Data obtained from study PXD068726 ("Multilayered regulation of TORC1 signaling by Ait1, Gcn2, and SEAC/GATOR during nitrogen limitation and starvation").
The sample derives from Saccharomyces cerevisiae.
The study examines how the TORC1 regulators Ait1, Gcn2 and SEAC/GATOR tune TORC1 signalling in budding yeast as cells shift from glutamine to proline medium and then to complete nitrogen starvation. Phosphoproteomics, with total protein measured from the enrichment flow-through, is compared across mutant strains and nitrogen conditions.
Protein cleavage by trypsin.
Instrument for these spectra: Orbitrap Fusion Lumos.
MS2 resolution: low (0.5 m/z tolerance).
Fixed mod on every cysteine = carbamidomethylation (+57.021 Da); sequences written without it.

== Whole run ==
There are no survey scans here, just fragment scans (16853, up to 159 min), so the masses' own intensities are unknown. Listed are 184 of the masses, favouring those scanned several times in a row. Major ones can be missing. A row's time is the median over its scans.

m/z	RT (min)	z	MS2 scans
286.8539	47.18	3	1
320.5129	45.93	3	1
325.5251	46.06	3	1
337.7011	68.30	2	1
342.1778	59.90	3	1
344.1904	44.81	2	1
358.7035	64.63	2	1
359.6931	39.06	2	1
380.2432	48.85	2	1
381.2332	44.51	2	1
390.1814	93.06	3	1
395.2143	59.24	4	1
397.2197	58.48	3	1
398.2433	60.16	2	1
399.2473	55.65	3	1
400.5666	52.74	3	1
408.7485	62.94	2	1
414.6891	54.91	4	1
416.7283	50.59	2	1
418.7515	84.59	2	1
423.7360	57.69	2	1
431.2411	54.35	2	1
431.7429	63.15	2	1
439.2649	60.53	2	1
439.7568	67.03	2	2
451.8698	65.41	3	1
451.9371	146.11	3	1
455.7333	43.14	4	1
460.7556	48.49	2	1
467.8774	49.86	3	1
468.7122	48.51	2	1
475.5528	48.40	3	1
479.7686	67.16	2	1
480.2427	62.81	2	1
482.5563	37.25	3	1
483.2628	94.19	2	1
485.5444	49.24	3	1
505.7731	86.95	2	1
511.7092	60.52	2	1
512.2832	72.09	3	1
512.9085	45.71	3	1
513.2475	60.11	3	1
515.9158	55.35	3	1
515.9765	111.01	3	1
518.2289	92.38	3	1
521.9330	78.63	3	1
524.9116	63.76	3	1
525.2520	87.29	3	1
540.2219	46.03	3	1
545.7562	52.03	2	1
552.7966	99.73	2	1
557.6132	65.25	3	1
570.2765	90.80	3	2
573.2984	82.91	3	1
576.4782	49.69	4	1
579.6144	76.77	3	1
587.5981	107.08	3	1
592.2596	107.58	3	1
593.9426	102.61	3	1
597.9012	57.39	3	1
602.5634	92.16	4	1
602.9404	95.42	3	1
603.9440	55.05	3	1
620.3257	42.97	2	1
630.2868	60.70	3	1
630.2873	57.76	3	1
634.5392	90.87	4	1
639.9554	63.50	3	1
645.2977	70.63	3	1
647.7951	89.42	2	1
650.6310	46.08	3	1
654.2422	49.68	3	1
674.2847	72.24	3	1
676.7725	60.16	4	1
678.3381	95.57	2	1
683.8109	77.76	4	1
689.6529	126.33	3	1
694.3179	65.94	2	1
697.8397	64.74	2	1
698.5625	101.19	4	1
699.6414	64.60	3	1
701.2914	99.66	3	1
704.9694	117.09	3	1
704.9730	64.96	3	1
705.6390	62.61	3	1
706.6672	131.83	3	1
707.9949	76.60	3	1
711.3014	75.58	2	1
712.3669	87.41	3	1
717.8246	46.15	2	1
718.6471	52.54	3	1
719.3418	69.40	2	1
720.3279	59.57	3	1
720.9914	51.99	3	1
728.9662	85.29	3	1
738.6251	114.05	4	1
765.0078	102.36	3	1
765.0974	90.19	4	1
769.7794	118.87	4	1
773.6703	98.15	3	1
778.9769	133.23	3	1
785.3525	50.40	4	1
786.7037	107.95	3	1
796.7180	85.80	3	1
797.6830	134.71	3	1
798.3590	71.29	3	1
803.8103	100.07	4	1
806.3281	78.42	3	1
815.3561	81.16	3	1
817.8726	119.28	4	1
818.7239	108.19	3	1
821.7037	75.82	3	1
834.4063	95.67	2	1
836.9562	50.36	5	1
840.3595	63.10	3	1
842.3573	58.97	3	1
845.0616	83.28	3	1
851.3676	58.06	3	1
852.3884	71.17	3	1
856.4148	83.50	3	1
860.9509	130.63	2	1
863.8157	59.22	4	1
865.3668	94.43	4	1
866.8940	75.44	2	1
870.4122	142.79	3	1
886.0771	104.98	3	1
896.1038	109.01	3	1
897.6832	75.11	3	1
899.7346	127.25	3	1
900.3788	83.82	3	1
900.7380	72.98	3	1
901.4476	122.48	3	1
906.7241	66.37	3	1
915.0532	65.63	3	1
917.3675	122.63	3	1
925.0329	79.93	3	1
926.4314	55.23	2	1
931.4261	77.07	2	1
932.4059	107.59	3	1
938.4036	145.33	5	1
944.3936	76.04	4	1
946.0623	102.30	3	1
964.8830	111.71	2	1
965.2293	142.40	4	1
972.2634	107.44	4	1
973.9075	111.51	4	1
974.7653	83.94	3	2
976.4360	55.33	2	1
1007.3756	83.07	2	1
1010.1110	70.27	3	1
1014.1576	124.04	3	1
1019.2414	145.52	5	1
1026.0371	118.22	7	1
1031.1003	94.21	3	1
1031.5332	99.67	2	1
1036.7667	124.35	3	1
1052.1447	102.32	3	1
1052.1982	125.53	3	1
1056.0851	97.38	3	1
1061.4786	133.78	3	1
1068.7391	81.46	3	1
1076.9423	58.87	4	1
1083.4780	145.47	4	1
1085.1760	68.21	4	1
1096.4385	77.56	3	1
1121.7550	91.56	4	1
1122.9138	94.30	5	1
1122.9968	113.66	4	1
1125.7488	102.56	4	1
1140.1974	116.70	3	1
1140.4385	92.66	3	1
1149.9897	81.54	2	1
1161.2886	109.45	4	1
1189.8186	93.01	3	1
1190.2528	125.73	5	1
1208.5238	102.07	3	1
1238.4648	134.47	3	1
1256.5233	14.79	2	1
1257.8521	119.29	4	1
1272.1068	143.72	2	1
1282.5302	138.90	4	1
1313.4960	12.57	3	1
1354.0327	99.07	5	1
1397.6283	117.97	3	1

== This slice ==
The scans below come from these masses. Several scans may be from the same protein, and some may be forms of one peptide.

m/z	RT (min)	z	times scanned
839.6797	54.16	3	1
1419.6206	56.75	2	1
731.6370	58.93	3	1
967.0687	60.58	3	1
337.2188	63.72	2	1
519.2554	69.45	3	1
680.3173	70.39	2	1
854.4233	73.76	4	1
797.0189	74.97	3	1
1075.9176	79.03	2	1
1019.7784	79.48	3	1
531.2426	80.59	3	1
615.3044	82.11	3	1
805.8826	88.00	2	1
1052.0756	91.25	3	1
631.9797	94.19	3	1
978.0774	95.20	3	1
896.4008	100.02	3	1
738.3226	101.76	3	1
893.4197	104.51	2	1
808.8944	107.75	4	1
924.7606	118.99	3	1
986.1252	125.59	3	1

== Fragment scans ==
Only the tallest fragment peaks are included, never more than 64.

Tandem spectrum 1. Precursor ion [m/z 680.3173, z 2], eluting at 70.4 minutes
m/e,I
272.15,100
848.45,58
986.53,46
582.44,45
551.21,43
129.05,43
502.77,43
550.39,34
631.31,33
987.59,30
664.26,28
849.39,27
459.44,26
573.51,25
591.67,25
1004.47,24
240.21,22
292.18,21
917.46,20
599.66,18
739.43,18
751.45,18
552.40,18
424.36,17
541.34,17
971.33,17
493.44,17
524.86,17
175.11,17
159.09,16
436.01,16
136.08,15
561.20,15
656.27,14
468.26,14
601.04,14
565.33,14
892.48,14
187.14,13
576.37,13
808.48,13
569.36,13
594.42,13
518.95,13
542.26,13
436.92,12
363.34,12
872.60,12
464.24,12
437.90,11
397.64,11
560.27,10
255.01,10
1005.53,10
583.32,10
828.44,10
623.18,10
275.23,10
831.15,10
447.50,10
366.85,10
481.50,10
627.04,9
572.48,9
Proposed sequence: ASVSS[+79.9663]PSISTTSR
Confidence: 0.85
Other possibilities: ASVS[+79.9663]SPSISTTSR 0.15
The doubt is over which residue is modified.
From: Serine/threonine-protein kinase PKH1 (PKH1, Q03407)
Matched peaks (top candidate):
* 159.09 = b2
* 175.11 = y1
* 240.21 = b3-18
* 363.34 = y3
* 464.24 = y4
* 502.77 = y10-98^2+
* 551.21 = y5
* 552.40 = y5 iso1
* 631.31 = p-98^2+
* 664.26 = y6
* 751.45 = y7
* 848.45 = y8
* 849.39 = y8 iso1
* 917.46 = y9-98
* 1004.47 = y10-98
* 1005.53 = y10-98 iso1

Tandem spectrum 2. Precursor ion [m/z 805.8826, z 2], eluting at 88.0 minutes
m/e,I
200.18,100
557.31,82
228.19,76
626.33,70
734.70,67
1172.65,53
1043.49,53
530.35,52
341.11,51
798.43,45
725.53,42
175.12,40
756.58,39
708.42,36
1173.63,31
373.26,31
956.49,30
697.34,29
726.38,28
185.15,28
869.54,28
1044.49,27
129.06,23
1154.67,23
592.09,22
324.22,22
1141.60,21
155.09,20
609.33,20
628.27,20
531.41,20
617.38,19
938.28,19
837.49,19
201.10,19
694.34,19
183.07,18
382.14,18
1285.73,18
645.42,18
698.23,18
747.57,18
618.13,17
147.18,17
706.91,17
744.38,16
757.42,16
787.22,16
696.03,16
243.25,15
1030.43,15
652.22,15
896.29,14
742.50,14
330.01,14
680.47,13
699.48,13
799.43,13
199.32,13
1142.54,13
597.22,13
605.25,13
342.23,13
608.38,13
Proposed sequence: NLLESSATAS[+79.9663]PSPTR
Confidence: 0.95
Other possibilities: none in contention
From: SNF1 protein kinase subunit beta-1 (SIP1, P32578)
Matched peaks:
* 175.12 = y1
* 200.18 = a2
* 228.19 = b2
* 324.22 = b3-17
* 341.11 = b3
* 373.26 = y3
* 557.31 = y5 or b5
* 626.33 = y6-98 or b6-18
* 697.34 = y7-98 or b7-18
* 756.58 = p-98^2+
* 798.43 = y8-98
* 869.54 = y9-98 or b9-18
* 896.29 = y8
* 956.49 = y10-98 or b10-98
* 1043.49 = y11-98
* 1044.49 = y11-98 iso1
* 1141.60 = y11
* 1142.54 = y11 iso1
* 1172.65 = y12-98
* 1173.63 = y12-98 iso1
* 1285.73 = y13-98

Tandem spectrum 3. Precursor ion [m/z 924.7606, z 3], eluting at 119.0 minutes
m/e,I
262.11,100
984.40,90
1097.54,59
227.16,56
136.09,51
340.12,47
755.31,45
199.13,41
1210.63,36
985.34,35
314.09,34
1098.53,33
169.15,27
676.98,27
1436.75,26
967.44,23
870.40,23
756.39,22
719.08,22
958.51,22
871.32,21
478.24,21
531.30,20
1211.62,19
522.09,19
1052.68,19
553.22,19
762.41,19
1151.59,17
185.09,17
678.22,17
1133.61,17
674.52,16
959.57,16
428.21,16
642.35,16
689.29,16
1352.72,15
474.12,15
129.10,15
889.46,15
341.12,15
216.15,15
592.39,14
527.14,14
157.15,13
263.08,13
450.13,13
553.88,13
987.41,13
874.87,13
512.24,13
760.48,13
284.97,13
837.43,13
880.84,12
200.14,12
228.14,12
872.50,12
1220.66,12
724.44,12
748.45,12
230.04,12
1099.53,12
Proposed sequence: SKS[+79.9663]FVGTAEYVSPELLNDNYTDSR
Confidence: 0.65
Other possibilities: SKSFVGT[+79.9663]AEYVSPELLNDNYTDSR 0.30
The doubt is over which residue is modified.
From: Serine/threonine-protein kinase PKH1 (PKH1, Q03407)
Matched peaks (top candidate):
* 136.09 = Imm-Y
* 157.15 = y1-18
* 199.13 = b2-17
* 216.15 = b2
* 262.11 = y2
* 478.24 = y4
* 512.24 = b4-18
* 531.30 = b5-98
* 689.29 = b7-98
* 719.08 = y12^2+
* 755.31 = y6
* 756.39 = y6 iso1
* 760.48 = b8-98
* 762.41 = y13^2+
* 870.40 = y7
* 889.46 = b9-98
* 967.44 = y8-17
* 984.40 = y8
* 985.34 = y8 iso1
* 987.41 = b9
* 1097.54 = y9
* 1098.53 = y9 iso1
* 1151.59 = b11-98
* 1210.63 = y10
* 1211.62 = y10 iso1
* 1436.75 = y12

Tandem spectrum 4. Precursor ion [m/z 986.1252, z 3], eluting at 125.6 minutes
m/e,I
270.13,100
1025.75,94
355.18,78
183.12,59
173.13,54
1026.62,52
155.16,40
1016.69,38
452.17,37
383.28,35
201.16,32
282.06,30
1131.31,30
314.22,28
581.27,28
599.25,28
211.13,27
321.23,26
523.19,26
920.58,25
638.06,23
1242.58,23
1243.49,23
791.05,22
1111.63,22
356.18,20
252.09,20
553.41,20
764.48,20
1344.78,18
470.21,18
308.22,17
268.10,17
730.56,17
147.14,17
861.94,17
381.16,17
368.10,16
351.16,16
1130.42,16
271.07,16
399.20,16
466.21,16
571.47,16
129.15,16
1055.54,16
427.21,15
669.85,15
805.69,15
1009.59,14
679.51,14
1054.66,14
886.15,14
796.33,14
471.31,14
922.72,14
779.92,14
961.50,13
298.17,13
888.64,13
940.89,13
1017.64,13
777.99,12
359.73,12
Proposed sequence: SLS[+79.9663]ISEPIPIASNSHTMGSLTDDAMSSK
Confidence: 0.75
Other possibilities: S[+79.9663]LSISEPIPIASNSHTMGSLTDDAMSSK 0.15; SLSIS[+79.9663]EPIPIASNSHTMGSLTDDAMSSK 0.05
The doubt is over which residue is modified.
From: GTPase-activating protein BEM2/IPL2 (BEM2, P39960)
Matched peaks (top candidate):
* 129.15 = y1-18
* 147.14 = y1
* 173.13 = a2
* 183.12 = b2-18
* 201.16 = b2
* 270.13 = b3-98
* 321.23 = y3
* 368.10 = b3
* 383.28 = b4-98
* 452.17 = y4
* 470.21 = b5-98
* 523.19 = y5
* 599.25 = b6-98
* 920.58 = y18^2+
* 1016.69 = y20-18^2+
* 1025.75 = y20^2+
* 1054.66 = y10
* 1111.63 = y11
* 1130.42 = y22^2+
* 1242.58 = y12
* 1243.49 = y12 iso1

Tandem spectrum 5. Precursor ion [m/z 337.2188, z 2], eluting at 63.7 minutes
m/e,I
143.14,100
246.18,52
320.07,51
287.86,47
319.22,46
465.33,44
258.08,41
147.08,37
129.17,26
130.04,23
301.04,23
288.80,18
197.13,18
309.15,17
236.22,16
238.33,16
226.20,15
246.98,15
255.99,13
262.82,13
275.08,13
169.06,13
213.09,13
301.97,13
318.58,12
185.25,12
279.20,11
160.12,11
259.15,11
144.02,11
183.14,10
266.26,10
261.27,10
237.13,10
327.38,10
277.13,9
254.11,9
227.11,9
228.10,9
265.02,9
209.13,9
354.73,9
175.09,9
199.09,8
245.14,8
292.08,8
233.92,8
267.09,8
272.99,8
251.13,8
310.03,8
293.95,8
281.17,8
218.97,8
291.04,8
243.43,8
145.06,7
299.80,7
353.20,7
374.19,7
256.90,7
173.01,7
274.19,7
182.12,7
Proposed sequence: unidentified

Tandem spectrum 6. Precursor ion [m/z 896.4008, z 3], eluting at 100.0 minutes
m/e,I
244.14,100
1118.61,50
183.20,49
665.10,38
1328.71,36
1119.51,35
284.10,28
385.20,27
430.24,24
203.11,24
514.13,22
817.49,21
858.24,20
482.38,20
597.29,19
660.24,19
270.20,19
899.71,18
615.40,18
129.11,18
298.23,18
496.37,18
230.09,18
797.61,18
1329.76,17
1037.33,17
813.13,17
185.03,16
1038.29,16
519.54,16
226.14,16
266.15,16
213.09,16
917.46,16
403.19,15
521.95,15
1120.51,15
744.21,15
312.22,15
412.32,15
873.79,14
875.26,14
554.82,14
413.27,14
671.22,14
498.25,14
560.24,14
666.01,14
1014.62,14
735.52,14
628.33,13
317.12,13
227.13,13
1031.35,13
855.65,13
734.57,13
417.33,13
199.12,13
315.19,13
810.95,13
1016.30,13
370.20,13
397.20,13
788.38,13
Proposed sequence: no reliable match

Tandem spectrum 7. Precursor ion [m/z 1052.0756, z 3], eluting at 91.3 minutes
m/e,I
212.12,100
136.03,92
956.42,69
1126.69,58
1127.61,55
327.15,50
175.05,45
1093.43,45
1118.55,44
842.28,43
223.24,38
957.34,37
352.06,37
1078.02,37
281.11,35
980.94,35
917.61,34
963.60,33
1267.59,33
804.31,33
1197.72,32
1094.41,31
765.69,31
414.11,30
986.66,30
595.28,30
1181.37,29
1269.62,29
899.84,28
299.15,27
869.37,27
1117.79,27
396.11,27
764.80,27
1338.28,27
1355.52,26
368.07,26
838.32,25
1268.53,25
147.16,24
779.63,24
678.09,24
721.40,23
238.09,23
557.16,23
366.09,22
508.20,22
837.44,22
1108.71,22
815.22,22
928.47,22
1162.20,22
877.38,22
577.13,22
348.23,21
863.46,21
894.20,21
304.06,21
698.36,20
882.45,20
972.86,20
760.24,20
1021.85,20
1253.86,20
Proposed sequence: YSDS[+79.9663]PNSAPNDSYFSSSSSHNSCSFGER via the M+1 peak
Confidence: 0.60
Other possibilities: YSDSPNS[+79.9663]APNDSYFSSSSSHNSCSFGER via the M+1 peak 0.30; YS[+79.9663]DSPNSAPNDSYFSSSSSHNSCSFGER via the M+1 peak 0.05
The doubt is over which residue is modified.
From: Inositol hexakisphosphate kinase 1 (KCS1, Q12494)
Matched peaks (top candidate):
* 136.03 = Imm-Y
* 175.05 = y1
* 223.24 = a2
* 304.06 = y2
* 348.23 = b3-18
* 366.09 = b3
* 508.20 = y4
* 595.28 = y5
* 678.09 = y12^2+
* 721.40 = y13^2+
* 764.80 = y14^2+ or b14-98^2+
* 838.32 = y15^2+
* 842.28 = y7
* 956.42 = y8
* 957.34 = y8 iso1
* 963.60 = y17^2+
* 1021.85 = b19-18^2+
* 1078.02 = y19^2+
* 1093.43 = y9
* 1094.41 = y9 iso1
* 1126.69 = y20^2+
* 1162.20 = y21^2+
* 1267.59 = y11
* 1268.53 = y11 iso1

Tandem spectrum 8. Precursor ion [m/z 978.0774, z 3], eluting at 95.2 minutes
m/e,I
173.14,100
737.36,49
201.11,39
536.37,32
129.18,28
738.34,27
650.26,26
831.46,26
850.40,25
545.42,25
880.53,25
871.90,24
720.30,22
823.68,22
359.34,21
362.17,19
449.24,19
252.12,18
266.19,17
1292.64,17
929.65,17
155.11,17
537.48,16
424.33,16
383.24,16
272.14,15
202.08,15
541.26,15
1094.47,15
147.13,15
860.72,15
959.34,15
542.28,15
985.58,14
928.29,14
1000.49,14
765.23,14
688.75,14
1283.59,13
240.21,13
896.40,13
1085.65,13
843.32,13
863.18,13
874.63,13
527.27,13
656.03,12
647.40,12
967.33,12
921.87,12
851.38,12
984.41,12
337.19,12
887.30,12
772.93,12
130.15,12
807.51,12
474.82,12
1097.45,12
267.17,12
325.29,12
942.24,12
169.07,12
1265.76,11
Proposed sequence: SIAST[+79.9663]LKDDSPSVCS[+79.9663]EDEISNSSSQK via the M+1 peak
Confidence: 0.35
Other possibilities: SIAS[+79.9663]TLKDDSPSVCS[+79.9663]EDEISNSSSQK via the M+1 peak 0.20; SIASTLKDDS[+79.9663]PSVCS[+79.9663]EDEISNSSSQK via the M+1 peak 0.20; SIAST[+79.9663]LKDDSPS[+79.9663]VCSEDEISNSSSQK via the M+1 peak 0.05
The doubt is over which residue is modified.
From: GTPase-activating protein BEM2/IPL2 (BEM2, P39960), if the peptide is right
Matched peaks (top candidate):
* 147.13 = y1
* 173.14 = a2
* 201.11 = b2
* 272.14 = b3
* 362.17 = y3
* 449.24 = y4
* 536.37 = y5
* 650.26 = y6
* 720.30 = y7-17
* 737.36 = y7
* 738.34 = y7 iso1
* 850.40 = y8
* 851.38 = y8 iso1
* 896.40 = b8
* 1000.49 = b10-98
* 1094.47 = y10
* 1292.64 = y12-98

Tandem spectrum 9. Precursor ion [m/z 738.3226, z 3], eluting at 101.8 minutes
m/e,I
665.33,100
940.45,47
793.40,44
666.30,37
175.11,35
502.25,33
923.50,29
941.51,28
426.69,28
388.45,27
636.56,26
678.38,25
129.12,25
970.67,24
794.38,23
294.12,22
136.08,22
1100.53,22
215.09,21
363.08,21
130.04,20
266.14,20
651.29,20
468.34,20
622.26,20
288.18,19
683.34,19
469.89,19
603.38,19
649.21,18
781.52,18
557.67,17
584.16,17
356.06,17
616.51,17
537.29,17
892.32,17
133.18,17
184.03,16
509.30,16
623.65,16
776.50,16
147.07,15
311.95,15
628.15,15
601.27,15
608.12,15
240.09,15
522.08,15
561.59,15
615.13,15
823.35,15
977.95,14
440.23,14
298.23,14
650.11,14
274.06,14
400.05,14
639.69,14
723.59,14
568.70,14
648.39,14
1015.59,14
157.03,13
Proposed sequence: S[+79.9663]STPLSGAASSSCFQYNNVR
Confidence: 0.35
Other possibilities: SS[+79.9663]TPLSGAASSSCFQYNNVR 0.35; SST[+79.9663]PLSGAASSSCFQYNNVR 0.20
The doubt is over which residue is modified.
From: UBX domain-containing protein 7 (UBX7, P38349)
Matched peaks (top candidate):
* 136.08 = Imm-Y
* 157.03 = b2-98
* 175.11 = y1
* 274.06 = y2
* 356.06 = b3
* 468.34 = b5-98
* 502.25 = y4
* 665.33 = y5
* 666.30 = y5 iso1
* 683.34 = b8-98
* 793.40 = y6
* 794.38 = y6 iso1
* 940.45 = y7
* 941.51 = y7 iso1
* 1100.53 = y8

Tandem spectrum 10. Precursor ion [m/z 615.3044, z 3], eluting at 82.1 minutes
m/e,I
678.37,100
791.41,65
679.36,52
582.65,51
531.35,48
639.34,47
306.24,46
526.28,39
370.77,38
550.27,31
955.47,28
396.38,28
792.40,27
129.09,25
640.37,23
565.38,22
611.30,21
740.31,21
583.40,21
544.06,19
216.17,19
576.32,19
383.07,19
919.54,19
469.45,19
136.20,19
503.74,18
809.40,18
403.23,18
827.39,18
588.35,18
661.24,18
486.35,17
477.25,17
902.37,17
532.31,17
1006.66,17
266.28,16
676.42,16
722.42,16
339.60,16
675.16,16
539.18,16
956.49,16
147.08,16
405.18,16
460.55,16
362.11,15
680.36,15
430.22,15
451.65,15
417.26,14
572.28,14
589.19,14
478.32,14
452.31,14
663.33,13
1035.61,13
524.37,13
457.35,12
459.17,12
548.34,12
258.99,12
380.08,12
Proposed sequence: DRQGSIT[+79.9663]SQLFNNRK
Confidence: 0.55
Other possibilities: DRQGS[+79.9663]ITSQLFNNRK 0.35; DRQGSITS[+79.9663]QLFNNRK 0.10
The doubt is over which residue is modified.
From: SNF1 protein kinase subunit beta-1 (SIP1, P32578)
Matched peaks (top candidate):
* 129.09 = y1-18
* 147.08 = y1
* 266.28 = y4^2+
* 370.77 = b7-98^2+
* 396.38 = y6^2+
* 417.26 = y3
* 460.55 = y7^2+
* 503.74 = y8^2+
* 526.28 = b5-18
* 531.35 = y4
* 532.31 = y4 iso1
* 582.65 = p-98^3+
* 639.34 = b6-18
* 640.37 = b6-18 iso1
* 678.37 = y5
* 679.36 = y5 iso1
* 722.42 = b13-98^2+
* 791.41 = y6
* 792.40 = y6 iso1
* 827.39 = b8-98
* 919.54 = y7
* 955.47 = b9-98
* 956.49 = b9-98 iso1
* 1006.66 = y8

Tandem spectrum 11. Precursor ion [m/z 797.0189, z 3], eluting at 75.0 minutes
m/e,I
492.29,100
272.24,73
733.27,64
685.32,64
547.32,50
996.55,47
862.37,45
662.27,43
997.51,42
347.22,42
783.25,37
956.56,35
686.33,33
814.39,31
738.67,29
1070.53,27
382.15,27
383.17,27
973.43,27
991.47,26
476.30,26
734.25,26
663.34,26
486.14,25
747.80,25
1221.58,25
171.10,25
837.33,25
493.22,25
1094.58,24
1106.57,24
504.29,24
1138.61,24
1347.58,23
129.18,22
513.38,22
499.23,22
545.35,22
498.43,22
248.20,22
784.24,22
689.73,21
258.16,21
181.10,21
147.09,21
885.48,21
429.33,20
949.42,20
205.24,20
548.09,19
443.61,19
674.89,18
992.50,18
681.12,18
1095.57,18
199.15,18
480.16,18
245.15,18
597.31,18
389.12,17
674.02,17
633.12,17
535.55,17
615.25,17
Proposed sequence: RKLDEGDAANT[+79.9663]GDETEDPFTK
Confidence: 0.95
Other possibilities: none in contention
From: Ubiquitin-conjugating enzyme E2 6 (UBC6, P33296)
Matched peaks:
* 129.18 = a1 or y1-18
* 147.09 = y1
* 248.20 = y2
* 492.29 = y4
* 493.22 = y4 iso1
* 513.38 = b4
* 814.39 = b7
* 837.33 = y7
* 885.48 = b8
* 956.56 = b9
* 996.55 = y18^2+
* 1070.53 = b10
* 1138.61 = y10
* 1221.58 = y11-98

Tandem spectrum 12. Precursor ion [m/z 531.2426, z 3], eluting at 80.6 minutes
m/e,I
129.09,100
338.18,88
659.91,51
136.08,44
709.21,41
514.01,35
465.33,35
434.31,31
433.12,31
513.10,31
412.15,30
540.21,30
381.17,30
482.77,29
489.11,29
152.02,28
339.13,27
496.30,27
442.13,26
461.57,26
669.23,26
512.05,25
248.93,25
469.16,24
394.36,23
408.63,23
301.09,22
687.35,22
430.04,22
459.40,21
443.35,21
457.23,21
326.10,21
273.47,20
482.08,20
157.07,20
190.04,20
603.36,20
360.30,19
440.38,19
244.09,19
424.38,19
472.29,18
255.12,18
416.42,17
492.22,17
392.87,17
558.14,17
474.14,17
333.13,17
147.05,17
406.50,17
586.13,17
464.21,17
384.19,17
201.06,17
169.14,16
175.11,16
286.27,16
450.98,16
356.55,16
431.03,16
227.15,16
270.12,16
Proposed sequence: GVERPST[+79.9663]PFSDYR via the M+1 peak
Confidence: 0.70
Other possibilities: GVERPS[+79.9663]TPFSDYR via the M+1 peak 0.20
The doubt is over which residue is modified.
From: SNF1 protein kinase subunit beta-1 (SIP1, P32578)
Matched peaks (top candidate):
* 129.09 = a2
* 136.08 = Imm-Y
* 157.07 = b2 or y1-18
* 175.11 = y1
* 338.18 = y2
* 392.87 = y6^2+
* 434.31 = y7-98^2+
* 442.13 = b4
* 540.21 = y4
* 659.91 = b12-98^2+
* 687.35 = y5

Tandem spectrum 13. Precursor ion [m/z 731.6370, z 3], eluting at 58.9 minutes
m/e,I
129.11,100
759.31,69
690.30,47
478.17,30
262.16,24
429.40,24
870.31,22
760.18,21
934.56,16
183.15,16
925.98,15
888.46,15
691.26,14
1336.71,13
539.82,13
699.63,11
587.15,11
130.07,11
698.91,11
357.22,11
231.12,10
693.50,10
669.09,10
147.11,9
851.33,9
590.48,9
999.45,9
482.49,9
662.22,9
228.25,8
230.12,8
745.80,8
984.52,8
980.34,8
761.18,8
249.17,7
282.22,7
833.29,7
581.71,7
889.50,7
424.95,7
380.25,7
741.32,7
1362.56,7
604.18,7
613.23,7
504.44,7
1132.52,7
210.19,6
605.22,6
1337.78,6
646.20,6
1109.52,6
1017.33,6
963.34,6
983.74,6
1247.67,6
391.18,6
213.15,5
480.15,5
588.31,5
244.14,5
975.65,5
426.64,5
Proposed sequence: KVEFTKDDDEEPS[+79.9663]DSEDK
Confidence: 0.95
Other possibilities: KVEFTKDDDEEPSDS[+79.9663]EDK 0.05
The doubt is over which residue is modified.
From: Cerevisin (PRB1, P09232)
Matched peaks (top candidate):
* 129.11 = y1-18
* 147.11 = y1
* 210.19 = b2-18
* 228.25 = b2
* 244.14 = y2-18
* 262.16 = y2
* 357.22 = b3
* 380.25 = y7-98^2+
* 391.18 = y3
* 424.95 = b7^2+
* 429.40 = y7^2+
* 478.17 = y4
* 482.49 = b8^2+
* 539.82 = b9^2+
* 604.18 = b10^2+
* 662.22 = y6-98
* 669.09 = b11^2+
* 698.91 = p-98^3+
* 745.80 = y13-98^2+
* 759.31 = y7-98
* 870.31 = y15-98^2+
* 888.46 = y8-98
* 889.50 = y8-98 iso1
* 934.56 = y16-98^2+
* 963.34 = b8
* 1017.33 = y9-98
* 1132.52 = y10-98
* 1336.71 = b11
* 1337.78 = b11 iso1
* 1362.56 = y12-98

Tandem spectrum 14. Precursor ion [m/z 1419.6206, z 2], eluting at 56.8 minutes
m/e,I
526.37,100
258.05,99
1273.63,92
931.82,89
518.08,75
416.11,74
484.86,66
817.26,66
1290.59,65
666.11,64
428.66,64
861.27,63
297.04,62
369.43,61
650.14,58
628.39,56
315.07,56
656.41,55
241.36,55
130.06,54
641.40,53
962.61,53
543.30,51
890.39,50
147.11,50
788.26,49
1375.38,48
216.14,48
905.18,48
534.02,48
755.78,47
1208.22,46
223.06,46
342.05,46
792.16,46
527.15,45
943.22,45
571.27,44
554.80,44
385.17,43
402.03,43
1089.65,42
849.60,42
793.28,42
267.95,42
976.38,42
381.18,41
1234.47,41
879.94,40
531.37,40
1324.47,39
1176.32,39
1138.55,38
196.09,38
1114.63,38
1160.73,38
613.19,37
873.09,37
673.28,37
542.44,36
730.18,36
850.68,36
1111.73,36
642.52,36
Proposed sequence: SLNTSGISNSSGTNNNNSNNNNDNEQK
Confidence: 0.90
Other possibilities: none in contention
From: GTPase-activating protein BEM2/IPL2 (BEM2, P39960)
Matched peaks:
* 147.11 = y1
* 297.04 = b3-18
* 315.07 = b3
* 416.11 = b4
* 518.08 = y4
* 673.28 = b7
* 861.27 = y7
* 1176.32 = y10
* 1290.59 = y11

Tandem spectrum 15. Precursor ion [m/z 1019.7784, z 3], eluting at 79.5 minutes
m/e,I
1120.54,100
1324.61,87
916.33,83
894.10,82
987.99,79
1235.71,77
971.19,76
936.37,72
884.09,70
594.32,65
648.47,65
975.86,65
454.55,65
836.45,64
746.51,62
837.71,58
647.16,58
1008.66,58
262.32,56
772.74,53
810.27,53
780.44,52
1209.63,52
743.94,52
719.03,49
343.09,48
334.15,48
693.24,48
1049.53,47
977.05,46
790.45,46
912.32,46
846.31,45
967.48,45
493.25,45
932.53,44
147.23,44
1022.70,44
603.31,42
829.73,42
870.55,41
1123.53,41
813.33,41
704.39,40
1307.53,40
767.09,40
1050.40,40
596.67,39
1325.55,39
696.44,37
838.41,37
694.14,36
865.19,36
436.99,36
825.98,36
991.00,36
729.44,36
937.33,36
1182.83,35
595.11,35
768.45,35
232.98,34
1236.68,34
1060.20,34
Proposed sequence: IFRDDECLADNNNGVDSNNGGSVTCADK
Confidence: 0.99
Other possibilities: none in contention
From: Inositol hexakisphosphate kinase 1 (KCS1, Q12494)
Matched peaks:
* 147.23 = y1
* 262.32 = y2
* 493.25 = y4
* 594.32 = y5
* 693.24 = y6
* 780.44 = y7
* 912.32 = y18^2+
* 936.37 = b7
* 937.33 = b7 iso1
* 1008.66 = y10
* 1049.53 = b8
* 1120.54 = b9
* 1209.63 = y12
* 1235.71 = b10
* 1236.68 = b10 iso1
* 1324.61 = y13
* 1325.55 = y13 iso1

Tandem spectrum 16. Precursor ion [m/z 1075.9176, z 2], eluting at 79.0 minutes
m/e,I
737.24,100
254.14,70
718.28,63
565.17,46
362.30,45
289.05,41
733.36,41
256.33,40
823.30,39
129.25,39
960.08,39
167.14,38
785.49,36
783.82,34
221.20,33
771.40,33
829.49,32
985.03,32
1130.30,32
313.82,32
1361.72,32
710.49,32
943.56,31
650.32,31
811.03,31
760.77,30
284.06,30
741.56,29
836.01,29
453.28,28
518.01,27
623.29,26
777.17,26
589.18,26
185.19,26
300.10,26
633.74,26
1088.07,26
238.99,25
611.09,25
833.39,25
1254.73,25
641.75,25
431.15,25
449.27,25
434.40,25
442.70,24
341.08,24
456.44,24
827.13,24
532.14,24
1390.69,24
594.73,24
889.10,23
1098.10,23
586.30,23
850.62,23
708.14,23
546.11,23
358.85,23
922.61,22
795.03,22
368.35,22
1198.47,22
Proposed sequence: DDS[+79.9663]PSVCSEDEISNSSSQK
Confidence: 0.75
Other possibilities: DDSPS[+79.9663]VCSEDEISNSSSQK 0.10; DDSPSVCS[+79.9663]EDEISNSSSQK 0.05
The doubt is over which residue is modified.
From: GTPase-activating protein BEM2/IPL2 (BEM2, P39960)
Matched peaks (top candidate):
* 300.10 = b3-98
* 362.30 = y3
* 431.15 = y4-18
* 449.27 = y4
* 650.32 = y6
* 737.24 = y7
* 785.49 = y14^2+
* 823.30 = b7-18
* 833.39 = y8-17
* 850.62 = y8

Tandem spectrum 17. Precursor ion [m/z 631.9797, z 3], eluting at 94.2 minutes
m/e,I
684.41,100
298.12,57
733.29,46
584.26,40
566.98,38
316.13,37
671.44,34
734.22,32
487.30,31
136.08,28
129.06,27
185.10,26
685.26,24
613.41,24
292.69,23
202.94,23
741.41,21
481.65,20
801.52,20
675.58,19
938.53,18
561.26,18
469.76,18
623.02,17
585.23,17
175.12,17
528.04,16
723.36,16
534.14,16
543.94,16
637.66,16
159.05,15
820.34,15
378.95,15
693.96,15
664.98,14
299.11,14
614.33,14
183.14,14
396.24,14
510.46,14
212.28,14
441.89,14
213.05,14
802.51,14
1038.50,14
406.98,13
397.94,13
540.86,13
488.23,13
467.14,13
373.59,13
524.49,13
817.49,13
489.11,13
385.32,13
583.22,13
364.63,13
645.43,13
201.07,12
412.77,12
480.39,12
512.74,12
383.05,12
Proposed sequence: DSLLPSRSSS[+79.9663]LSPPQSR
Confidence: 0.45
Other possibilities: DSLLPSRSS[+79.9663]SLSPPQSR 0.30; DSLLPSRS[+79.9663]SSLSPPQSR 0.15; DSLLPSRSSSLS[+79.9663]PPQSR 0.05
The doubt is over which residue is modified.
From: GTPase-activating protein BEM2/IPL2 (BEM2, P39960)
Matched peaks (top candidate):
* 175.12 = y1
* 185.10 = b2-18
* 202.94 = b2
* 292.69 = y5^2+
* 298.12 = b3-18
* 316.13 = b3
* 385.32 = b7^2+
* 487.30 = y4
* 488.23 = y4 iso1
* 584.26 = y5
* 585.23 = y5 iso1
* 613.41 = b6
* 671.44 = y6
* 684.41 = y13-98^2+ or y12^2+
* 733.29 = y13^2+
* 1038.50 = y9

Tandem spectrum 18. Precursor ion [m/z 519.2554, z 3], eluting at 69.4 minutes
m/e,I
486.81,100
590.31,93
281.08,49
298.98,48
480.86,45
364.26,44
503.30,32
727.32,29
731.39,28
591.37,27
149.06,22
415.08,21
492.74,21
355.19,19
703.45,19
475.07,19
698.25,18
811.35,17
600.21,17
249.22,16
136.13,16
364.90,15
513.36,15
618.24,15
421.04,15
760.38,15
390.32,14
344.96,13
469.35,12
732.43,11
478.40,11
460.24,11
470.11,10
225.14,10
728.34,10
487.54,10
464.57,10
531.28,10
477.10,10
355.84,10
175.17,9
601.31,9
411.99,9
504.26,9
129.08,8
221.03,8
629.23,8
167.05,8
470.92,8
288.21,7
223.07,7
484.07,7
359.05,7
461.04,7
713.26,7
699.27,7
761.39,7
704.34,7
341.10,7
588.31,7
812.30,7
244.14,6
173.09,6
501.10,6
Proposed sequence: RSS[+79.9663]FASLHSLQSR
Confidence: 0.75
Other possibilities: RS[+79.9663]SFASLHSLQSR 0.20
The doubt is over which residue is modified.
From: SNF1 protein kinase subunit beta-1 (SIP1, P32578)
Matched peaks (top candidate):
* 129.08 = a1
* 175.17 = y1
* 281.08 = y7^3+
* 364.26 = y6^2+
* 390.32 = y3
* 415.08 = b7^2+
* 421.04 = y7^2+
* 460.24 = b4-98
* 464.57 = y8^2+
* 478.40 = b9-98^2+
* 486.81 = p-98^3+
* 503.30 = y4
* 504.26 = y4 iso1
* 513.36 = p-18^3+
* 531.28 = b5-98
* 590.31 = y5
* 591.37 = y5 iso1
* 618.24 = b6-98
* 629.23 = b5
* 727.32 = y6
* 728.34 = y6 iso1
* 731.39 = b7-98
* 732.43 = b7-98 iso1

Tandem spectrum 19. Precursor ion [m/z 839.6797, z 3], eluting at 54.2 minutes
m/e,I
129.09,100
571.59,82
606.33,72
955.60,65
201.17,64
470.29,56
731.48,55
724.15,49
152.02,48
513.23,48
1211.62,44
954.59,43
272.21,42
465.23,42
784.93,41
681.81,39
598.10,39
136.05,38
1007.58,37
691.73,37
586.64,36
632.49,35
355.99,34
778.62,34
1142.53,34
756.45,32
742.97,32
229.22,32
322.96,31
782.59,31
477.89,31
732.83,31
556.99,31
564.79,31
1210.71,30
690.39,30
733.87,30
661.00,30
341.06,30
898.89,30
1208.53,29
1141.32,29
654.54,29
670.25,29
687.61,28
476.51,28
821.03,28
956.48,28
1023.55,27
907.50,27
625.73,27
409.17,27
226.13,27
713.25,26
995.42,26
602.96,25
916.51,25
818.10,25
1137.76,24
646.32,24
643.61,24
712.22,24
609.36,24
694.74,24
Proposed sequence: VEFTKDDDEEPS[+79.9663]DSEDKEHGK via the M+1 peak
Confidence: 0.70
Other possibilities: VEFTKDDDEEPSDS[+79.9663]EDKEHGK via the M+1 peak 0.25
The doubt is over which residue is modified.
From: Cerevisin (PRB1, P09232)
Matched peaks (top candidate):
* 129.09 = y1-18
* 201.17 = a2
* 229.22 = b2
* 341.06 = y3
* 470.29 = y4
* 606.33 = y10^2+
* 670.25 = y12-98^2+
* 713.25 = y6
* 898.89 = y15^2+
* 907.50 = y16-98^2+
* 1208.53 = b10
* 1211.62 = y10

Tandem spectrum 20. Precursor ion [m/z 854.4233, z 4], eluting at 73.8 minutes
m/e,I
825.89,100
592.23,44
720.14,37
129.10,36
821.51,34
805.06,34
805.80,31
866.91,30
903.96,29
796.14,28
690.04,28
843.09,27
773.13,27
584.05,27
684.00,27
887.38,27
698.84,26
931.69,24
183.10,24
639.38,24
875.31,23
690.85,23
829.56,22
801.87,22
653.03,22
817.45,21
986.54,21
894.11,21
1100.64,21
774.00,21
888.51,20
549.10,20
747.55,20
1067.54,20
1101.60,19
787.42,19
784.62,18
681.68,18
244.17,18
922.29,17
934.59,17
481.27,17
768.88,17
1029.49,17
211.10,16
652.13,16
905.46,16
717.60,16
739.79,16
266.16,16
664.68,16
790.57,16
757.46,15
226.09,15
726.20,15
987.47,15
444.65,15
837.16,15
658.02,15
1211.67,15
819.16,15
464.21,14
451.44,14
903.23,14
Proposed sequence: QQSHQPQVLHHQTSLKPIQNVDEGCIS[+79.9663]PK via the M+1 peak
Confidence: 0.75
Other possibilities: QQSHQPQVLHHQTS[+79.9663]LKPIQNVDEGCISPK via the M+1 peak 0.10; QQSHQPQVLHHQTSLKPIQN[+0.9840]VDEGCIS[+79.9663]PK 0.05; QQSHQPQVLHHQT[+79.9663]SLKPIQNVDEGCISPK via the M+1 peak 0.05
From: Inositol hexakisphosphate kinase 1 (KCS1, Q12494)
Matched peaks (top candidate):
* 129.10 = y1-18
* 226.09 = y2-18
* 244.17 = y2
* 464.21 = b4-17
* 481.27 = b4
* 592.23 = b10^2+ or b5-17
* 698.84 = y18^3+
* 720.14 = y13-98^2+ or y12^2+
* 768.88 = y13^2+
* 817.45 = b7-17
* 819.16 = b14^2+
* 875.31 = b15^2+
* 887.38 = y8-98
* 934.59 = y17-98^2+
* 986.54 = y9-98
* 987.47 = y9-98 iso1
* 1029.49 = b9-17

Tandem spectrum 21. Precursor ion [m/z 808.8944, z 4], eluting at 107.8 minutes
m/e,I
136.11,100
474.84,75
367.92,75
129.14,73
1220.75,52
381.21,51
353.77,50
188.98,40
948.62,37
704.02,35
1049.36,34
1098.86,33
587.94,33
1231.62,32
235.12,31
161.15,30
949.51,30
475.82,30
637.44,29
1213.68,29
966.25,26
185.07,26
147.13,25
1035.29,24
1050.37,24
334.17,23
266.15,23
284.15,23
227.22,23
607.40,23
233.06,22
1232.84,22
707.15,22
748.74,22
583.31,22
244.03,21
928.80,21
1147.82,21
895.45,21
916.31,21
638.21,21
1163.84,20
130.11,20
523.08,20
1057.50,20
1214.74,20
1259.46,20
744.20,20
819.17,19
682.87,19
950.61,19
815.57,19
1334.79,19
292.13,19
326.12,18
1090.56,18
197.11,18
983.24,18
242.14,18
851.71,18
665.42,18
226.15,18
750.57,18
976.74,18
Proposed sequence: STYQESLHGISEDLTLKPVSS[+79.9663]ATYYPHK via the M+1 peak
Confidence: 0.35
Other possibilities: STYQESLHGISEDLTLKPVSSAT[+79.9663]YYPHK via the M+1 peak 0.30; STYQESLHGISEDLTLKPVS[+79.9663]SATYYPHK via the M+1 peak 0.20
The doubt is over which residue is modified.
From: Inositol hexakisphosphate kinase 1 (KCS1, Q12494)
Matched peaks (top candidate):
* 129.14 = y1-18
* 136.11 = Imm-Y
* 147.13 = y1
* 161.15 = a2
* 188.98 = b2
* 266.15 = y2-18
* 284.15 = y2
* 334.17 = b3-18
* 381.21 = y3
* 474.84 = y8-98^2+
* 665.42 = y11^2+
* 707.15 = y5
* 948.62 = y8-98
* 966.25 = y17-98^2+
* 1163.84 = b22-98^2+
* 1231.62 = y11-98

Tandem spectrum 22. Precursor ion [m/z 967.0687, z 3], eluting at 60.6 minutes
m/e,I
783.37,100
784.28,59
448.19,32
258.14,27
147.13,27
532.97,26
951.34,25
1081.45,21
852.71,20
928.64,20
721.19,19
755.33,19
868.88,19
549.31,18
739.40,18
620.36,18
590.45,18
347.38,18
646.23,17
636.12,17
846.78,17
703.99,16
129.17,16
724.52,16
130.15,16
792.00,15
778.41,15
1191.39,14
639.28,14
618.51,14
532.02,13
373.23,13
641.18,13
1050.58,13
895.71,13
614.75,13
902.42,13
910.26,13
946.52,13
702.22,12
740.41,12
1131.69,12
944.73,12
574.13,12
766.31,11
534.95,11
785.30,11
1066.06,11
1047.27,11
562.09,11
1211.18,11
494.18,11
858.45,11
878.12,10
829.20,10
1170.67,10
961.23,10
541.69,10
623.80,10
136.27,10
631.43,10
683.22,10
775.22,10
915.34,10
Proposed sequence: TRDCLHPS[+79.9663]DDENGNQETETATTAEK
Confidence: 0.99
Other possibilities: none in contention
From: GID complex subunit 9 (FYV10, P40492)
Matched peaks:
* 147.13 = y1
* 258.14 = b2 or y2-18
* 373.23 = b3
* 448.19 = y4
* 549.31 = y5
* 590.45 = b10-98^2+
* 620.36 = y6
* 639.28 = b10^2+
* 646.23 = b5
* 703.99 = b11^2+
* 755.33 = a6
* 766.31 = b6-17
* 783.37 = b6
* 784.28 = b6 iso1
* 846.78 = b14^2+
* 910.26 = b15^2+
* 951.34 = y9

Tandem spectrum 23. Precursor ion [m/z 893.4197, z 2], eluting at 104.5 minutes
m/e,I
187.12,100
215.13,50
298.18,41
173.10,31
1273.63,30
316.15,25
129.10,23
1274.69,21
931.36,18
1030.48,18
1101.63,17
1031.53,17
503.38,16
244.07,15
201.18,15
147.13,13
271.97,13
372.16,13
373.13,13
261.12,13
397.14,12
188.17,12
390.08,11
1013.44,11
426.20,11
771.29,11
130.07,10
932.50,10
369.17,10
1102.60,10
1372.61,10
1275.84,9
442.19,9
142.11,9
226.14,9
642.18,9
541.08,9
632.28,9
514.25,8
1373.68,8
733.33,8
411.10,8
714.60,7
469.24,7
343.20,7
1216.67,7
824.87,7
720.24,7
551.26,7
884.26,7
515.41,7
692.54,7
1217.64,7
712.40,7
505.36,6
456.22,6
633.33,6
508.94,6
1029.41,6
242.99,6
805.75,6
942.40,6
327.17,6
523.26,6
Proposed sequence: TITVGDAVS[+79.9663]ETELENK
Confidence: 0.80
Other possibilities: TITVGDAVSET[+79.9663]ELENK 0.15
The doubt is over which residue is modified.
From: Oligomycin resistance ATP-dependent permease YOR1 (YOR1, P53049)
Matched peaks (top candidate):
* 129.10 = y1-18
* 147.13 = y1
* 187.12 = a2
* 215.13 = b2
* 244.07 = y2-17
* 261.12 = y2
* 298.18 = b3-18
* 316.15 = b3
* 372.16 = y3-18
* 390.08 = y3
* 397.14 = b4-18
* 503.38 = y4
* 551.26 = y10-98^2+
* 632.28 = y5
* 733.33 = y6
* 931.36 = y8-98
* 932.50 = y8-98 iso1
* 1029.41 = y8
* 1030.48 = y9-98
* 1101.63 = y10-98
* 1102.60 = y10-98 iso1
* 1216.67 = y11-98
* 1217.64 = y11-98 iso1
* 1273.63 = y12-98
* 1274.69 = y12-98 iso1
* 1372.61 = y13-98
* 1373.68 = y13-98 iso1

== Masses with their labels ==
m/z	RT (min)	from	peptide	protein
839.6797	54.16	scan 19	VEFTKDDDEEPS[+79.9663]DSEDKEHGK via the M+1 peak (site uncertain)	PRB1
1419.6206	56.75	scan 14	SLNTSGISNSSGTNNNNSNNNNDNEQK	BEM2
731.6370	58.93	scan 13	KVEFTKDDDEEPS[+79.9663]DSEDK (site uncertain)	PRB1
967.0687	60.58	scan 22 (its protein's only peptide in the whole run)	TRDCLHPS[+79.9663]DDENGNQETETATTAEK	FYV10 (rests on one peptide)
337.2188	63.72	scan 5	unlabelled	-
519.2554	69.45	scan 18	RSS[+79.9663]FASLHSLQSR (site uncertain)	SIP1
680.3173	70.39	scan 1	ASVSS[+79.9663]PSISTTSR (site uncertain)	PKH1
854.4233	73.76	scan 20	QQSHQPQVLHHQTSLKPIQNVDEGCIS[+79.9663]PK via the M+1 peak (modification uncertain)	KCS1
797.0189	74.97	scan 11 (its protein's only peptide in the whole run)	RKLDEGDAANT[+79.9663]GDETEDPFTK	UBC6 (rests on one peptide)
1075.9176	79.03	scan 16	DDS[+79.9663]PSVCSEDEISNSSSQK (site uncertain)	BEM2
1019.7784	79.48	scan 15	IFRDDECLADNNNGVDSNNGGSVTCADK	KCS1
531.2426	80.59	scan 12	GVERPST[+79.9663]PFSDYR via the M+1 peak (site uncertain)	SIP1
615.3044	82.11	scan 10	DRQGSIT[+79.9663]SQLFNNRK (site uncertain)	SIP1
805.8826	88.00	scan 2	NLLESSATAS[+79.9663]PSPTR	SIP1
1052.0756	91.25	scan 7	YSDS[+79.9663]PNSAPNDSYFSSSSSHNSCSFGER via the M+1 peak (site uncertain)	KCS1
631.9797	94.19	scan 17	DSLLPSRSSS[+79.9663]LSPPQSR (site uncertain)	BEM2
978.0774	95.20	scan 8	SIAST[+79.9663]LKDDSPSVCS[+79.9663]EDEISNSSSQK via the M+1 peak (only a guess)	BEM2, if the peptide is right
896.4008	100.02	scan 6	unlabelled	-
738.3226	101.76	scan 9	S[+79.9663]STPLSGAASSSCFQYNNVR (site uncertain)	UBX7
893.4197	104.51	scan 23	TITVGDAVS[+79.9663]ETELENK (site uncertain)	YOR1
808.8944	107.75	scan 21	STYQESLHGISEDLTLKPVSS[+79.9663]ATYYPHK via the M+1 peak (site uncertain)	KCS1
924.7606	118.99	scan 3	SKS[+79.9663]FVGTAEYVSPELLNDNYTDSR (site uncertain)	PKH1
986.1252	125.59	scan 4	SLS[+79.9663]ISEPIPIASNSHTMGSLTDDAMSSK (site uncertain)	BEM2

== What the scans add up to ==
- Scans 1 and 3: 2 peptides of Serine/threonine-protein kinase PKH1 (PKH1, Q03407). These scans cover residues 294-317 and 510-522 of its 766 residues.
- Scans 2, 10, 12 and 18: 4 peptides of SNF1 protein kinase subunit beta-1 (SIP1, P32578). These scans cover residues 29-43, 189-203, 383-395 and 611-623 of its 815 residues.
- Scans 4, 14, 16 and 17: 4 peptides of GTPase-activating protein BEM2/IPL2 (BEM2, P39960). These scans cover residues 122-140, 159-175, 185-211 and 922-949 of its 2167 residues. Scan 8 may belong here too.
- Scans 7, 15, 20 and 21: 4 peptides of Inositol hexakisphosphate kinase 1 (KCS1, Q12494). These scans cover residues 60-87, 157-213 and 499-526 of its 1050 residues.
- Scans 13 and 19: 2 peptides of Cerevisin (PRB1, P09232). These scans cover residues 46-67 of its 635 residues.